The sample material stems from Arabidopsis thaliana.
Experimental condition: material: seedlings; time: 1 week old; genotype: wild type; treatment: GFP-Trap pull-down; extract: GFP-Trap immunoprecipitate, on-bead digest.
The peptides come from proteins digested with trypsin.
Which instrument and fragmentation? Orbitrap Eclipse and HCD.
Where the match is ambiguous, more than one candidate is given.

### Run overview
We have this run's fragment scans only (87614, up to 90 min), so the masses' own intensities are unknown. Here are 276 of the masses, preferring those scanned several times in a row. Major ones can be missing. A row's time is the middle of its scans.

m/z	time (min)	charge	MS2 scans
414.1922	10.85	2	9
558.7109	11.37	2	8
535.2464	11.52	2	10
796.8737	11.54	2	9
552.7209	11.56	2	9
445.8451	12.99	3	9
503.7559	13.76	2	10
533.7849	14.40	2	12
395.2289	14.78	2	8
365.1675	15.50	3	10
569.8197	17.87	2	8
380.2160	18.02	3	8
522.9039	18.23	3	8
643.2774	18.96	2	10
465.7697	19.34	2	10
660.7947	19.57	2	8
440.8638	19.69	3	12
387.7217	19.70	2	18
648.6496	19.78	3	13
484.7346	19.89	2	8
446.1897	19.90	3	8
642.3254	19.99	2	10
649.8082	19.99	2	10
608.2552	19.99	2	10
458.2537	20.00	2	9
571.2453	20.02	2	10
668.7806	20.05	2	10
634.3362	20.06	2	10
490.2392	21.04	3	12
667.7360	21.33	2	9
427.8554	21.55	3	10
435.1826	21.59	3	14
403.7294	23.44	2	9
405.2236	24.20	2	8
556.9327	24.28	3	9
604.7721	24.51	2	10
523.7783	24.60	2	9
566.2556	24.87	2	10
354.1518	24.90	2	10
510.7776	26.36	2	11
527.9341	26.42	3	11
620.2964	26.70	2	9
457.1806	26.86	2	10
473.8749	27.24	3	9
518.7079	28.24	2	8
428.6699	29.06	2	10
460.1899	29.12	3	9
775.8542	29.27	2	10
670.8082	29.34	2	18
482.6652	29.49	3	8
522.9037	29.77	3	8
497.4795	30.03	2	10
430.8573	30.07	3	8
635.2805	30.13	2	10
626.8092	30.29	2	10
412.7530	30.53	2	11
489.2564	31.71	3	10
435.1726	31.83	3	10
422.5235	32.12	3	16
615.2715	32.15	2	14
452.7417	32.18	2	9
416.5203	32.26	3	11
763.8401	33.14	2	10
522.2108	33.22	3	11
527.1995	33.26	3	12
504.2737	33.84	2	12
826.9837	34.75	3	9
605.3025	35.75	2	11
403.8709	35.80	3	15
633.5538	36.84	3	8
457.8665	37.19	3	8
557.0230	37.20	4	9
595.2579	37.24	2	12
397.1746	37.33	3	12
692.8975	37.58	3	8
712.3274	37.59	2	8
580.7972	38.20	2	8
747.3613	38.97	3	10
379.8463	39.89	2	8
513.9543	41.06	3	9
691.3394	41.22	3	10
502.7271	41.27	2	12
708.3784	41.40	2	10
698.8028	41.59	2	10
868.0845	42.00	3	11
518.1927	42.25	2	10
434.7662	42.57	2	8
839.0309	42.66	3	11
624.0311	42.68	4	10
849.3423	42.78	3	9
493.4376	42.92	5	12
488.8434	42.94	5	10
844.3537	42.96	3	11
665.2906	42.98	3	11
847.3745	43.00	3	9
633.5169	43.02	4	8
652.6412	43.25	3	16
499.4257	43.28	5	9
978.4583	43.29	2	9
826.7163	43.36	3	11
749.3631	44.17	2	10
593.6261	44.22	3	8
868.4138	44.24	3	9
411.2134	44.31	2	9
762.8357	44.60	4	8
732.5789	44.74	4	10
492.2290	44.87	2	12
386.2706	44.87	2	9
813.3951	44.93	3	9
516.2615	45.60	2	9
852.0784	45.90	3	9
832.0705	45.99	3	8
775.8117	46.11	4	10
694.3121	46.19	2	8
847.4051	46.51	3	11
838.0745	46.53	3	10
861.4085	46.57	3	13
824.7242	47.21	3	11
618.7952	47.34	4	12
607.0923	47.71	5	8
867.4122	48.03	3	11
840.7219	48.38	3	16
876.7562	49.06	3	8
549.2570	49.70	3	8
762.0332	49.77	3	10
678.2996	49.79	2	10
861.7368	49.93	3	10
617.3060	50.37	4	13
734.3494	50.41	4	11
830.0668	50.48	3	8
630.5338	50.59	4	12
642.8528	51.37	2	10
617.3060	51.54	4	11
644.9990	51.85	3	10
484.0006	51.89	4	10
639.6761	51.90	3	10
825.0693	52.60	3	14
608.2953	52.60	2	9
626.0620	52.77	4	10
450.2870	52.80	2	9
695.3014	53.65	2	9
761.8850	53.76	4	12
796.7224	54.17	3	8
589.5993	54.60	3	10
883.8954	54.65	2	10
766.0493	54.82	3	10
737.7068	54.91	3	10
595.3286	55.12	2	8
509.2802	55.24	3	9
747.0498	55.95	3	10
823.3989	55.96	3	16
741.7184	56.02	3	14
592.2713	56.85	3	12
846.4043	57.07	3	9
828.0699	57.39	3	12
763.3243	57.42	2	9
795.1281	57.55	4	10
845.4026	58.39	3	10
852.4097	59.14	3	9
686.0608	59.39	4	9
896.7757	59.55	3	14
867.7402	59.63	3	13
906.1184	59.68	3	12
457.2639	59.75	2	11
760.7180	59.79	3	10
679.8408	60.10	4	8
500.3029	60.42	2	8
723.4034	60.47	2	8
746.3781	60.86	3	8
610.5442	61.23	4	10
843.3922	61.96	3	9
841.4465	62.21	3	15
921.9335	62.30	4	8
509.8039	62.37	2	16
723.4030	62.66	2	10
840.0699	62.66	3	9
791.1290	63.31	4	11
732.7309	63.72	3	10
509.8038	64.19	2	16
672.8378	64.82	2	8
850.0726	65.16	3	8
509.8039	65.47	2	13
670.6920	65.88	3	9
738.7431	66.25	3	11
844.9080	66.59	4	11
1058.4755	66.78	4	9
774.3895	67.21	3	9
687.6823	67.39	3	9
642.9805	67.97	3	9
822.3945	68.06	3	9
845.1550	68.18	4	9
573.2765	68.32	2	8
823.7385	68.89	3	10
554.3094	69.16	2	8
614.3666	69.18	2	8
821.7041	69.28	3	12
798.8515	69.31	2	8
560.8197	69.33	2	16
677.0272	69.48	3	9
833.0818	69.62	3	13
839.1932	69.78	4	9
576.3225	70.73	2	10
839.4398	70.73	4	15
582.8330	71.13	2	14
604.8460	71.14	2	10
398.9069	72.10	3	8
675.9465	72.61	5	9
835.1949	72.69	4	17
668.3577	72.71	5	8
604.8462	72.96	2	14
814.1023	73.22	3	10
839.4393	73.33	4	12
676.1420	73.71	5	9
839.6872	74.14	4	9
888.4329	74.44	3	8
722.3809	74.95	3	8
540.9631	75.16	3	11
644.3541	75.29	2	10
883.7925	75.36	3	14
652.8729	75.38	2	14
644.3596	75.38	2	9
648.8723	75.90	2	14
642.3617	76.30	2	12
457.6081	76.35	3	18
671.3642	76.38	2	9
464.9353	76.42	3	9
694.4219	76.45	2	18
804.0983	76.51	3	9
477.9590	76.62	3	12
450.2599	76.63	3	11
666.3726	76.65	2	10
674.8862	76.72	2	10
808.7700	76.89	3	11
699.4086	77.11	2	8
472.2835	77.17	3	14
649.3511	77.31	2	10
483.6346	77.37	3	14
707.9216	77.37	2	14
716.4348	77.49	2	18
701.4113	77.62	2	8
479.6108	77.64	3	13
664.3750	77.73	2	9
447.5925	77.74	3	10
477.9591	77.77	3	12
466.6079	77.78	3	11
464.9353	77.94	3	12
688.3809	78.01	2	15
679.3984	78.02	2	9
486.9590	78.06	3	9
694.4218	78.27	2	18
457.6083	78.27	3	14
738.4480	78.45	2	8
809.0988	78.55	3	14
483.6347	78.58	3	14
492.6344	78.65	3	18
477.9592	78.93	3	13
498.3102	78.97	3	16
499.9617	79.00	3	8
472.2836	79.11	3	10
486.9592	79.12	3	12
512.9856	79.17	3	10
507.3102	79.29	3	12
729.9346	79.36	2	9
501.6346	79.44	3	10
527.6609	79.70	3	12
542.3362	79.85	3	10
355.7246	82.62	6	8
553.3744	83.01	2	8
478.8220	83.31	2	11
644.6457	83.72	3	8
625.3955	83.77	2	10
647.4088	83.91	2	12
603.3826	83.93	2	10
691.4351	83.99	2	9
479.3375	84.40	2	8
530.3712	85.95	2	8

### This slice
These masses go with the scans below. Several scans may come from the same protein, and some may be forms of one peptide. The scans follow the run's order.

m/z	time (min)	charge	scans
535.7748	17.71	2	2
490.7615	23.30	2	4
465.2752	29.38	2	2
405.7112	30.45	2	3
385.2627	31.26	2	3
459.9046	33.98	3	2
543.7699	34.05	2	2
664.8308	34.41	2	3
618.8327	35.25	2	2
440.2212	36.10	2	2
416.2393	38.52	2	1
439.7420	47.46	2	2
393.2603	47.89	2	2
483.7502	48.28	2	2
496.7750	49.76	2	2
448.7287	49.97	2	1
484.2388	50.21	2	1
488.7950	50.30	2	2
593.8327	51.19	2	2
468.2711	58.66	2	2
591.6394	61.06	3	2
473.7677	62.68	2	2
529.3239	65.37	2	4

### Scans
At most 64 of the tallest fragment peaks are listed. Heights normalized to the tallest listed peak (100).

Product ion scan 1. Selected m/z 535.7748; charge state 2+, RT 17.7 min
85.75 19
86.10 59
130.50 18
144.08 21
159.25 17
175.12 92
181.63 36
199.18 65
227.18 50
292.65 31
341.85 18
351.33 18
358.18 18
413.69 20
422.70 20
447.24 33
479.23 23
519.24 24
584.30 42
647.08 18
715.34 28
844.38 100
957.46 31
Peptide call: LLEMHANSR 99%
Protein: Elongation factor G, chloroplastic (CPEFG, Q9SI75)
Explained peaks: y(7) = 844.38, y(1) = 175.12, a(2) = 199.18, immonium L/I = 86.10, b(2) = 227.18, y(5) = 584.30, y(4) = 447.24, y(5)^2 = 292.65, y(8) = 957.46, y(6) = 715.34, y(8)^2 = 479.23, y(7)^2 = 422.70, y(7)-H2O^2 = 413.69, y(6)^2 = 358.18

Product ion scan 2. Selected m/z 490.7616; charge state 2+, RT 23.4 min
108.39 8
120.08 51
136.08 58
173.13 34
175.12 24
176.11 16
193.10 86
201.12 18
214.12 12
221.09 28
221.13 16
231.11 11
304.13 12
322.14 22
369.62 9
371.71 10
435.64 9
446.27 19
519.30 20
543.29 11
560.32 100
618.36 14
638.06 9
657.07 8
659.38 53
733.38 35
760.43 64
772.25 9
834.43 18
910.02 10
Peptide call: GYTVNATVR 99%
Protein: NAD-dependent epimerase/dehydratase domain-containing protein (At1g09490, A0A178WBP0)
Explained peaks: y(5) = 560.32, a(2) = 193.10, y(7) = 760.43, immonium Y = 136.08, y(6) = 659.38, internal-TV-CO = 173.13, b(2) = 221.09, y(1) = 175.12, b(3) = 322.14, y(4) = 446.27, internal-TV = 201.12, b(3)-H2O = 304.13, internal-VN = 214.12, y(5)-NH3 = 543.29, y(7)-H2O^2 = 371.71

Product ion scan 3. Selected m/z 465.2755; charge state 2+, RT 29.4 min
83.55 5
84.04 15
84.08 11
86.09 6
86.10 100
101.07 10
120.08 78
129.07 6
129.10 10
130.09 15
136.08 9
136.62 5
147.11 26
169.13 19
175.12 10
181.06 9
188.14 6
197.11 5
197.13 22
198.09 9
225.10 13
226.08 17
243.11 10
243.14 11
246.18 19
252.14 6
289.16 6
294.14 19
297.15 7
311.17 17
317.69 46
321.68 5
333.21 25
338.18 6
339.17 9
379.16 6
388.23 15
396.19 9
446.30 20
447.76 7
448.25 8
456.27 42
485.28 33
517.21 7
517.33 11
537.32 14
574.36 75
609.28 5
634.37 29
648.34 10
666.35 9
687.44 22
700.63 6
Peptide call: QNIGALSVK 99%
Protein: Probable aldo-keto reductase 4 (At1g60710, Q93ZN2) (or a close relative)
Explained peaks: immonium L/I = 86.10, y(6) = 574.36, parent-H2O^2 = 456.27, y(1) = 147.11, y(3) = 333.21, y(7) = 687.44, y(4) = 446.30, y(2) = 246.18, b(2)-NH3 = 226.08, immonium Q-NH3 = 84.04, y(1)-NH3 = 130.09, b(2)-H2O = 225.10, immonium K-NH3 = 84.08, a(1) = 101.07, y(1)-H2O = 129.10, b(2) = 243.11, b(4)-NH3 = 396.19, b(7)-H2O = 666.35, b(3)-NH3 = 339.17, internal-GA = 129.07, b(3)-H2O = 338.18

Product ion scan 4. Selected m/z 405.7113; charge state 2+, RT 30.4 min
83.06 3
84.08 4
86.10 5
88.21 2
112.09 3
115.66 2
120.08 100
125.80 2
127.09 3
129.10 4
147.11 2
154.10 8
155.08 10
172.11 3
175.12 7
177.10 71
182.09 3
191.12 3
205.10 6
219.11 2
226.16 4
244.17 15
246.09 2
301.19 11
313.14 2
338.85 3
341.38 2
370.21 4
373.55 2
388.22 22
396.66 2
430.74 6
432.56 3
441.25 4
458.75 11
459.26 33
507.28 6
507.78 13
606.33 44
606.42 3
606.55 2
Peptide call: GFFASGPK 99%
Protein: Probable aldo-keto reductase 4 (At1g60710, Q93ZN2) (or a close relative)
Explained peaks: immonium F = 120.08, a(2) = 177.10, y(6) = 606.33, y(5) = 459.26, y(4) = 388.22, y(2) = 244.17, y(3) = 301.19, internal-GP = 155.08, b(2) = 205.10, y(4)-H2O = 370.21, immonium K-NH3 = 84.08, y(2)-H2O = 226.16, y(5)-H2O = 441.25, y(1)-H2O = 129.10, internal-FA-CO = 191.12, internal-GP-CO = 127.09, y(1) = 147.11, internal-FA = 219.11

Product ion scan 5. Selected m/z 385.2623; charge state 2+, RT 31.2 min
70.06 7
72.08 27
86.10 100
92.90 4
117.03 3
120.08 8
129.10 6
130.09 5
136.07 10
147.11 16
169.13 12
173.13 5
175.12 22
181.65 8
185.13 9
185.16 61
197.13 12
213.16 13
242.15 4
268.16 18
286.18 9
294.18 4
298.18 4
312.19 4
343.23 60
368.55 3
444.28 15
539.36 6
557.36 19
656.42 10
Peptide call: LVITPVK 98%
Protein: Glycine--tRNA ligase, mitochondrial 1 (At1g29880, O23627)
Explained peaks: immonium L/I = 86.10, a(2) = 185.16, y(3) = 343.23, immonium V = 72.08, y(5) = 557.36, y(1) = 147.11, y(4) = 444.28, b(2) = 213.16, internal-PV = 197.13, internal-PV-CO = 169.13, immonium P = 70.06, y(1)-H2O = 129.10, y(5)-H2O = 539.36, y(1)-NH3 = 130.09, internal-ITP-H2O = 294.18, internal-TPV = 298.18, internal-ITP = 312.19

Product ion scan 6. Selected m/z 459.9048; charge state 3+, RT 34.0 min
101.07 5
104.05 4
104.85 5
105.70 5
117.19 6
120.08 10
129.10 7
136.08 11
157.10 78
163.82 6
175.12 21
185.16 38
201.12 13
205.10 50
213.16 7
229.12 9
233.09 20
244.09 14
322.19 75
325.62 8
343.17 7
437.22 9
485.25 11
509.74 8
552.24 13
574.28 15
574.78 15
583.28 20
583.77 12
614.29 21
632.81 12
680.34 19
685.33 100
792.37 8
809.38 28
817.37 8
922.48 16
Peptide call: LVENLEKDDFR 99%
Protein: Probable aldo-keto reductase 4 (At1g60710, Q93ZN2)
Explained peaks: y(2) = 322.19, a(2) = 185.16, y(6) = 809.38, y(1) = 175.12, y(9)^2 = 583.28, y(5) = 680.34, y(7) = 922.48, y(9)-H2O^2+i = 574.78, y(9)-H2O^2 = 574.28, internal-EN = 244.09, internal-VE-CO = 201.12, y(4) = 552.24, y(10)^2 = 632.81, immonium F = 120.08, internal-VE = 229.12, y(3) = 437.22, y(6)-NH3 = 792.37, y(8)-H2O^2 = 509.74, b(2) = 213.16

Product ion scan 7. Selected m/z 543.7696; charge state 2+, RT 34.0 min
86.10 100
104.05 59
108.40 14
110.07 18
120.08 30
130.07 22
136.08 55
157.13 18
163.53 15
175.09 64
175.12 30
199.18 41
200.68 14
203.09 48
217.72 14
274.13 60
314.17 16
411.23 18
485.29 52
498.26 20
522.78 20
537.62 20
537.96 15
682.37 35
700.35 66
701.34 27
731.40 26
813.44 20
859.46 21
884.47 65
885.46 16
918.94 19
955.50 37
Peptide call: MAAIMASTYK 99%
Protein: Zeaxanthin epoxidase, chloroplastic (ZEP, Q9FGC7)
Explained peaks: immonium L/I = 86.10, y(6) = 700.35, y(8) = 884.47, a(2) = 175.09, b(3) = 274.13, immonium M = 104.05, immonium Y = 136.08, b(2) = 203.09, y(9) = 955.50, y(4) = 498.26, y(3) = 411.23

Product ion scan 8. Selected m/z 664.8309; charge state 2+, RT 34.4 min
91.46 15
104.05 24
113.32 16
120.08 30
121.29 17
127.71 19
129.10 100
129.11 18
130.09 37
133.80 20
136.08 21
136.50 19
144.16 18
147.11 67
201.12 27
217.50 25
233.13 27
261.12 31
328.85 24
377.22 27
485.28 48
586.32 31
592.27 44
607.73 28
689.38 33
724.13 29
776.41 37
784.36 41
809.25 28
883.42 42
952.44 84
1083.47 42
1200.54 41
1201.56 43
Peptide call: KGPYVYEDMVK 99%
Protein: Porphobilinogen deaminase, chloroplastic (HEMC, Q43316)
Explained peaks: y(1)-H2O = 129.10, b(8) = 952.44, y(1) = 147.11, y(10)-NH3^2 = 592.27, b(9) = 1083.47, y(7) = 883.42, y(10) = 1200.54, y(6) = 784.36, y(1)-NH3 = 130.09, internal-PY = 261.12, internal-PY-CO = 233.13, y(3) = 377.22, immonium M = 104.05, immonium Y = 136.08

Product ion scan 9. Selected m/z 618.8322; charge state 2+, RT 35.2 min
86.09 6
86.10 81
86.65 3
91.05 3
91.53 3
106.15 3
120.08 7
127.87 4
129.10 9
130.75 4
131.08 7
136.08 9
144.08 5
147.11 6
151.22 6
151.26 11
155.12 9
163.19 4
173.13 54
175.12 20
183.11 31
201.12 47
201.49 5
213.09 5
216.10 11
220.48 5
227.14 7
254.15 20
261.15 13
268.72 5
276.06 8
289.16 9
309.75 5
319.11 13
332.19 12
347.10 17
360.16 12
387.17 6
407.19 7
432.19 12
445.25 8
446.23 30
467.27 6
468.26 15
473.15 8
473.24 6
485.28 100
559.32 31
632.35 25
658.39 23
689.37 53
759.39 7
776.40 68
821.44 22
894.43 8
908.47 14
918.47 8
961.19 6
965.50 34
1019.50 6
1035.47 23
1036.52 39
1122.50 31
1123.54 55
Peptide call: ISAGSYVLNANK 99%
Protein: Elongation factor G, chloroplastic (CPEFG, Q9SI75)
Explained peaks: immonium L/I = 86.10, a(2) = 173.13, b(2) = 201.12, y(9) = 965.50, b(2)-H2O = 183.11, y(5) = 559.32, y(4) = 446.23, y(6) = 658.39, y(7) = 821.44, b(3)-H2O = 254.15, y(8) = 908.47, y(2) = 261.15, y(3) = 332.19, internal-SAG = 216.10, y(1)-H2O = 129.10, immonium Y = 136.08, internal-GSYV = 407.19, y(1) = 147.11, y(10)-NH3 = 1019.50

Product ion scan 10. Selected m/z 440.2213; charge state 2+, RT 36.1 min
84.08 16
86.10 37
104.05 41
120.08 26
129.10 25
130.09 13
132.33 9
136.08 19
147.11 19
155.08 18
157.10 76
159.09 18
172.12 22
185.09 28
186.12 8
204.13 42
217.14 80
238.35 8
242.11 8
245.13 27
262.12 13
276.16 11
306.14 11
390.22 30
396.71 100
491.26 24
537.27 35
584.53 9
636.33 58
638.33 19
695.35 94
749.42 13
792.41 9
Peptide call: SPGFTWGK 99%
Protein: Zeaxanthin epoxidase, chloroplastic (ZEP, Q9FGC7)
Explained peaks: y(7)^2 = 396.71, y(6) = 695.35, a(2) = 157.10, y(2) = 204.13, y(3) = 390.22, b(2) = 185.09, immonium F = 120.08, y(1)-H2O = 129.10, y(4) = 491.26, y(1) = 147.11, y(5) = 638.33, immonium W = 159.09, internal-PG = 155.08, immonium K-NH3 = 84.08, y(1)-NH3 = 130.09, internal-GFT = 306.14, y(7) = 792.41, y(2)-H2O = 186.12, b(3) = 242.11

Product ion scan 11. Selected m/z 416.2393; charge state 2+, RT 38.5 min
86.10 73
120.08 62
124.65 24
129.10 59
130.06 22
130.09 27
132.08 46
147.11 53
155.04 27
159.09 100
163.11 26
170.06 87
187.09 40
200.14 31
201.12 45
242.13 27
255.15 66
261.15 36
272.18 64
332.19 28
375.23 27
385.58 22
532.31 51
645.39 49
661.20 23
Peptide call: WLSLANK 99%
Protein: Peroxisomal acyl-coenzyme A oxidase 1 (ACX1, O65202)
Explained peaks: immonium W = 159.09, immonium L/I = 86.10, a(2) = 272.18, y(1)-H2O = 129.10, y(1) = 147.11, y(5) = 532.31, y(6) = 645.39, internal-LS = 201.12, y(2) = 261.15, y(3) = 332.19, y(1)-NH3 = 130.09

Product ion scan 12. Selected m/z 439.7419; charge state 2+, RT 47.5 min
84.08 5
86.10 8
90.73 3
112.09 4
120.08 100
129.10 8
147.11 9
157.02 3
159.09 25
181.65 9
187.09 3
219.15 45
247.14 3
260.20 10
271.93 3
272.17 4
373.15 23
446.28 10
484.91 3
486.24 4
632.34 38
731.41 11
Peptide call: FVGEWLK 99%
Protein: Peroxisomal acyl-coenzyme A oxidase 1 (ACX1, O65202) (or a close relative)
Explained peaks: immonium F = 120.08, a(2) = 219.15, y(5) = 632.34, immonium W = 159.09, internal-GEW = 373.15, y(6) = 731.41, y(3) = 446.28, y(2) = 260.20, y(1) = 147.11, immonium L/I = 86.10, y(1)-H2O = 129.10, immonium K-NH3 = 84.08, b(2) = 247.14

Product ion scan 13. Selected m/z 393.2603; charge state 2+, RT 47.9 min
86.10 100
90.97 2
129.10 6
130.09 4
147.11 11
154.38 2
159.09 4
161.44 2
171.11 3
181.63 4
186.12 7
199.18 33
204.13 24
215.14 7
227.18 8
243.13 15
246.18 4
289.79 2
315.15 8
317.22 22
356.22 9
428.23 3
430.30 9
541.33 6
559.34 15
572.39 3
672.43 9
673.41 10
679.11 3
Peptide call: LLEILGK 90% or LLELLGK 5%
Protein: Translocase of chloroplast 34, chloroplastic (TOC34, Q38906) (or a close relative)
Explained peaks under the best match: immonium L/I = 86.10, a(2) = 199.18, y(2) = 204.13, y(3) = 317.22, internal-LE = 243.13, y(5) = 559.34, y(1) = 147.11, y(4) = 430.30, y(6) = 672.43, b(3) = 356.22, b(2) = 227.18, internal-LE-CO = 215.14, y(2)-H2O = 186.12, y(1)-H2O = 129.10, y(5)-H2O = 541.33, y(1)-NH3 = 130.09, internal-LG = 171.11

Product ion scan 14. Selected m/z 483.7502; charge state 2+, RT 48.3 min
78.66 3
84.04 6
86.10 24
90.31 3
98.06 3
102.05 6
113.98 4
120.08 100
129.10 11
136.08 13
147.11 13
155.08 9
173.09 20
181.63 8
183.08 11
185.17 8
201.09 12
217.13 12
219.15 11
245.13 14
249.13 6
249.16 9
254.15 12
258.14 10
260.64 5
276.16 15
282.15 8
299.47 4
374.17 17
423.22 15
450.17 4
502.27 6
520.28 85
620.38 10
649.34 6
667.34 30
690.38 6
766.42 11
Peptide call: EAVFPFEK 99%
Protein: Carbamoyl phosphate synthase arginine-specific large chain, chloroplastic (CARB, Q42601)
Explained peaks: immonium F = 120.08, y(4) = 520.28, y(5) = 667.34, a(2) = 173.09, internal-PFE = 374.17, y(2) = 276.16, y(3) = 423.22, internal-FP = 245.13, y(1) = 147.11, b(2) = 201.09, internal-FP-CO = 217.13, b(2)-H2O = 183.08, y(1)-H2O = 129.10, y(6) = 766.42, y(2)-H2O = 258.14, b(3)-H2O = 282.15, immonium E-H2O = 84.04, a(1) = 102.05, y(4)-H2O = 502.27, y(5)-H2O = 649.34, y(4)^2 = 260.64

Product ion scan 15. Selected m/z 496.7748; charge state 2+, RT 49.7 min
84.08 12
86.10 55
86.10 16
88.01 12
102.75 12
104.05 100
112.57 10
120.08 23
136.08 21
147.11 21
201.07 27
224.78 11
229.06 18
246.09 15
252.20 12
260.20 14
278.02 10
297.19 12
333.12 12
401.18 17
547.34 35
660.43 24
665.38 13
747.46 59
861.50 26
Peptide call: MNSLSSLLK 99%
Protein: Quinolinate synthase, chloroplastic (QS, Q9FGS4)
Explained peaks: immonium M = 104.05, y(7) = 747.46, immonium L/I = 86.10, y(5) = 547.34, y(8) = 861.50, y(6) = 660.43, y(1) = 147.11, b(2)-NH3 = 229.06, b(2) = 246.09, y(2) = 260.20, b(3) = 333.12, immonium K-NH3 = 84.08

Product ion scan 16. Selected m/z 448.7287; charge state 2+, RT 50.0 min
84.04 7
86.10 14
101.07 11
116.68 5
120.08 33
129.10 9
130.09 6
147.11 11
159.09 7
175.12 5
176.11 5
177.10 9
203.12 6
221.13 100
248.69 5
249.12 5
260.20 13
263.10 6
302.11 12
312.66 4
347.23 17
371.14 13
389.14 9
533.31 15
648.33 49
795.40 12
Peptide call: TFDWSLK 99%
Protein: (DL)-glycerol-3-phosphatase 1, mitochondrial (GPP1, F4JTE7)
Explained peaks: a(2) = 221.13, y(5) = 648.33, immonium F = 120.08, y(3) = 347.23, y(4) = 533.31, immonium L/I = 86.10, internal-DWS-H2O = 371.14, y(2) = 260.20, y(6) = 795.40, internal-DW = 302.11, y(1) = 147.11, internal-DWS = 389.14, y(1)-H2O = 129.10, immonium W = 159.09, internal-FD = 263.10, y(1)-NH3 = 130.09, b(2) = 249.12

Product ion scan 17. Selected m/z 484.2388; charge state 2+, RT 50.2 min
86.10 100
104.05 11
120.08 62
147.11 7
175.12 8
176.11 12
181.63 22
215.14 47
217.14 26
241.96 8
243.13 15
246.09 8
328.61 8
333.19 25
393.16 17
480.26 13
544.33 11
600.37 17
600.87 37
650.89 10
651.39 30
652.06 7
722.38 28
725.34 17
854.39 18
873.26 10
Peptide call: LENMFWK 98%
Protein: hypothetical protein (At3g11800, A0A5S9XBU1)
Explained peaks: immonium L/I = 86.10, immonium F = 120.08, a(2) = 215.14, y(2) = 333.19, y(6) = 854.39, y(5) = 725.34, internal-NMF = 393.16, b(2) = 243.13, y(3) = 480.26, immonium M = 104.05, internal-NM = 246.09, y(1) = 147.11

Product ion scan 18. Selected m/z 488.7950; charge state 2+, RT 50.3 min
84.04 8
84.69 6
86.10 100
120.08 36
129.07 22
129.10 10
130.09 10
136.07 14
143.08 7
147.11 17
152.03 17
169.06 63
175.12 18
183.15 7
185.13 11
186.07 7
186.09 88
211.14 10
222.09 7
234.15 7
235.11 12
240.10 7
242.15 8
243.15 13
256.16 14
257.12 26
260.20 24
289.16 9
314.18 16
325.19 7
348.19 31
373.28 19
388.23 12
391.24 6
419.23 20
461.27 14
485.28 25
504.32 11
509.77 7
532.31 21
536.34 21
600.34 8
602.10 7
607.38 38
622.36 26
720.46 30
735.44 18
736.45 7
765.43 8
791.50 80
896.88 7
Peptide call: GQALAYLLK 99%
Protein: Probable sucrose-phosphatase 2 (SPP2, Q9SJ66) (or a close relative)
Explained peaks: immonium L/I = 86.10, b(2) = 186.09, y(7) = 791.50, b(2)-NH3 = 169.06, y(5) = 607.38, internal-LAY = 348.19, y(6) = 720.46, b(3) = 257.12, y(2) = 260.20, y(4) = 536.34, internal-ALAY = 419.23, y(3) = 373.28, y(1) = 147.11, internal-ALA = 256.16, immonium Y = 136.07, internal-LAYL = 461.27, internal-AY = 235.11, internal-AL = 185.13, y(1)-NH3 = 130.09, y(1)-H2O = 129.10, immonium Q-NH3 = 84.04, b(3)-NH3 = 240.10

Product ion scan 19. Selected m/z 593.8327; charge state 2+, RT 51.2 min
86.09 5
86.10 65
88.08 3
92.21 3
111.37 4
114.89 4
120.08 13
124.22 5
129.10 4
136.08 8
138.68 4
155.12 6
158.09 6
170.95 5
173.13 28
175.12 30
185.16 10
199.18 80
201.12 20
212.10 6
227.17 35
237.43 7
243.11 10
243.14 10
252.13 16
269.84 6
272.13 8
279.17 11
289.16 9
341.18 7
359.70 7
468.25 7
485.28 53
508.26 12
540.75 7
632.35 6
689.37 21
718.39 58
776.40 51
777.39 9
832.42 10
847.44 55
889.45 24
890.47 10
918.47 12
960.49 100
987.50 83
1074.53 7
Peptide call: LIAGNPLFADR 99%
Protein: Probable histone-arginine methyltransferase 1.3 (PRMT13, Q84W92)
Explained peaks: y(9) = 960.49, a(2) = 199.18, immonium L/I = 86.10, y(6) = 718.39, b(2) = 227.17, y(1) = 175.12, y(8) = 889.45, immonium F = 120.08, y(4) = 508.26, y(7) = 832.42, internal-AGN = 243.11, y(2)-H2O = 272.13, y(6)^2 = 359.70, internal-NP = 212.10, y(1)-NH3 = 158.09

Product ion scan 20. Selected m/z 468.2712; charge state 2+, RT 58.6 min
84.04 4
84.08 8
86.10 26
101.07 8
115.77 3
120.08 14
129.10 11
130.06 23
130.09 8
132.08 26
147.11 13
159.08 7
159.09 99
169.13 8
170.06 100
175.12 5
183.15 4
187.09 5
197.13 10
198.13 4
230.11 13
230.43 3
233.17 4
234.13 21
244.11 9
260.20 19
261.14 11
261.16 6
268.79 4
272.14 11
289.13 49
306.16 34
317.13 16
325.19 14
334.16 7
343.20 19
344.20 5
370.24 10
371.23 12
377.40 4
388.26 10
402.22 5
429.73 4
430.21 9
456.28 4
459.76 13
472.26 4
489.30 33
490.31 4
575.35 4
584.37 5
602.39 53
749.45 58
Peptide call: WFLTQLK 99%
Protein: Carbamoyl phosphate synthase arginine-specific large chain, chloroplastic (CARB, Q42601)
Explained peaks: immonium W = 159.09, y(6) = 749.45, y(5) = 602.39, a(2) = 306.16, y(4) = 489.30, immonium L/I = 86.10, y(2) = 260.20, internal-LTQ = 343.20, immonium F = 120.08, internal-LTQ-H2O = 325.19, internal-TQ = 230.11, parent-NH3^2 = 459.76, y(1) = 147.11, y(3)-NH3 = 371.23, y(1)-H2O = 129.10, y(3) = 388.26, y(3)-H2O = 370.24, y(1)-NH3 = 130.09, immonium Q = 101.07, immonium K-NH3 = 84.08, b(2) = 334.16, y(5)-H2O = 584.37, internal-LTQL = 456.28, immonium Q-NH3 = 84.04

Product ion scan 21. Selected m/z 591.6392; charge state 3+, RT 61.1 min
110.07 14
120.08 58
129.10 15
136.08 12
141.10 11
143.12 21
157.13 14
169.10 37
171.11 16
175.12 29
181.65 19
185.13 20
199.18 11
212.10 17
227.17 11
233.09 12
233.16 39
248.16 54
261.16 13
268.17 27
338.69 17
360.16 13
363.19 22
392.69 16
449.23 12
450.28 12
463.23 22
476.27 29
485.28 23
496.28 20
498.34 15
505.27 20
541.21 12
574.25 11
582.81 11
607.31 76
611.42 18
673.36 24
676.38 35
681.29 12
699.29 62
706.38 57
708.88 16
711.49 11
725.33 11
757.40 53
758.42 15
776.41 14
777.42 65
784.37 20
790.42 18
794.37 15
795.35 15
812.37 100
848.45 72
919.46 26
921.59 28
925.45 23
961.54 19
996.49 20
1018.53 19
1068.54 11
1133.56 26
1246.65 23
Peptide call: SAMHNTGILAAVMLDTK 99%
Protein: Pyruvate kinase (MAH20.13, Q9FNN1)
Explained peaks: b(8) = 812.37, y(5) = 607.31, y(8) = 848.45, y(7) = 777.42, b(7) = 699.29, y(6) = 706.38, y(2) = 248.16, y(4) = 476.27, b(9) = 925.45, y(3) = 363.19, b(9)^2 = 463.23, internal-GI-CO = 143.12, internal-LA = 185.13, b(10) = 996.49, a(8) = 784.37, y(9) = 961.54, internal-GI = 171.11, y(1)-H2O = 129.10, b(8)-H2O = 794.37, internal-LA-CO = 157.13, immonium H = 110.07, internal-MLD = 360.16, b(5) = 541.21, internal-IL = 227.17, internal-IL-CO = 199.18

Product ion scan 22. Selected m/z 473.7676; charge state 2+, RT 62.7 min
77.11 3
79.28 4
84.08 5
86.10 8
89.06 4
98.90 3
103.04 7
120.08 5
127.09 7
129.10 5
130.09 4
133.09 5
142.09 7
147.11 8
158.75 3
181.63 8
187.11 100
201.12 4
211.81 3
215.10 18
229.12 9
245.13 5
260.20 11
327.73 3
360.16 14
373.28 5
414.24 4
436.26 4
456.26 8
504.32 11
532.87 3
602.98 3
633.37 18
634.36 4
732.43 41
Peptide call: DVVEMLLK 99%
Protein: V-type proton ATPase subunit G1 (VHA-G1, O82628)
Explained peaks: a(2) = 187.11, y(6) = 732.43, y(5) = 633.37, b(2) = 215.10, internal-VEM = 360.16, y(4) = 504.32, y(2) = 260.20, internal-VE = 229.12, immonium L/I = 86.10, y(1) = 147.11, y(3) = 373.28, internal-ML = 245.13, y(1)-H2O = 129.10, immonium K-NH3 = 84.08, internal-VE-CO = 201.12, y(1)-NH3 = 130.09

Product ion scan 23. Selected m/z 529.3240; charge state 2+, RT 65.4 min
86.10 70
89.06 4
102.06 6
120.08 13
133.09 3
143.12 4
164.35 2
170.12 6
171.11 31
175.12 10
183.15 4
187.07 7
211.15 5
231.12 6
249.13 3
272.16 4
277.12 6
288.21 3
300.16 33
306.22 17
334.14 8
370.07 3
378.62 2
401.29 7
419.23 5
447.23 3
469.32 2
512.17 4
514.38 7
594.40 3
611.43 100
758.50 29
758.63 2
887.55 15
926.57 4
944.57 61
Peptide call: IGEFPLIIR 99%
Protein: Carbamoyl phosphate synthase arginine-specific large chain, chloroplastic (CARB, Q42601)
Explained peaks: y(5) = 611.43, immonium L/I = 86.10, y(8) = 944.57, b(3) = 300.16, b(2) = 171.11, y(6) = 758.50, y(5)^2 = 306.22, y(7) = 887.55, immonium F = 120.08, y(1) = 175.12, internal-GEF = 334.14, internal-GE = 187.07, y(4) = 514.38, y(3) = 401.29, immonium E = 102.06, internal-EF = 277.12, internal-PL = 211.15, internal-PL-CO = 183.15, y(8)-H2O = 926.57, a(3) = 272.16, a(2) = 143.12, y(5)-NH3 = 594.40, internal-EF-CO = 249.13, y(2) = 288.21, b(4) = 447.23

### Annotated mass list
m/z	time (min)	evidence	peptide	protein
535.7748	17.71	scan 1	LLEMHANSR	CPEFG
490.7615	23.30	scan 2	GYTVNATVR	NAD-dependent epimerase/dehydratase domain-containing protein (A0A178WBP0)
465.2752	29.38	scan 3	QNIGALSVK	At1g60710 (or a close relative)
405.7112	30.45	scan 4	GFFASGPK	At1g60710 (or a close relative)
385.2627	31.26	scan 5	LVITPVK	At1g29880
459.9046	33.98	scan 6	LVENLEKDDFR	At1g60710
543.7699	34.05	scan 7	MAAIMASTYK	ZEP
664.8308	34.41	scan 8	KGPYVYEDMVK	HEMC
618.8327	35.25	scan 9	ISAGSYVLNANK	CPEFG
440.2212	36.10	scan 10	SPGFTWGK	ZEP
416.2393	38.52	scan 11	WLSLANK	ACX1
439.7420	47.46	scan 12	FVGEWLK	ACX1 (or a close relative)
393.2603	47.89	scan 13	LLEILGK	TOC34 (or a close relative)
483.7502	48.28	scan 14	EAVFPFEK	CARB
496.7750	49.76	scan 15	MNSLSSLLK	QS
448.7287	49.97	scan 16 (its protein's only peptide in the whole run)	TFDWSLK	GPP1 (rests on one peptide)
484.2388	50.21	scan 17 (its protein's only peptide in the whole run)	LENMFWK	hypothetical protein (A0A5S9XBU1) (rests on one peptide)
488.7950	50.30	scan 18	GQALAYLLK	SPP2 (or a close relative)
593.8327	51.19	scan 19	LIAGNPLFADR	PRMT13
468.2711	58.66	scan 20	WFLTQLK	CARB
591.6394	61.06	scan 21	SAMHNTGILAAVMLDTK	MAH20.13
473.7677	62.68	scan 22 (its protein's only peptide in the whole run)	DVVEMLLK	VHA-G1 (rests on one peptide)
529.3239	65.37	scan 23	IGEFPLIIR	CARB

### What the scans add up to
- Scans 1 and 9: 2 peptides of Elongation factor G, chloroplastic (CPEFG, Q9SI75). These scans cover residues 422-433 and 442-450 of its 783 residues.
- Scans 3, 4 and 6: 3 peptides of Probable aldo-keto reductase 4 (At1g60710, Q93ZN2). These scans cover residues 214-232 and 293-301 of its 345 residues. 2 of the peptides could also come from a close relative.
- Scans 7 and 10: 2 peptides of Zeaxanthin epoxidase, chloroplastic (ZEP, Q9FGC7). These scans cover residues 358-365 and 440-449 of its 667 residues.
- Scans 11 and 12: 2 peptides of Peroxisomal acyl-coenzyme A oxidase 1 (ACX1, O65202). These scans cover residues 122-128 and 346-352 of its 664 residues. 1 of the peptides could also come from a close relative.
- Scans 14, 20 and 23: 3 peptides of Carbamoyl phosphate synthase arginine-specific large chain, chloroplastic (CARB, Q42601). These scans cover residues 253-261, 552-558 and 997-1004 of its 1187 residues.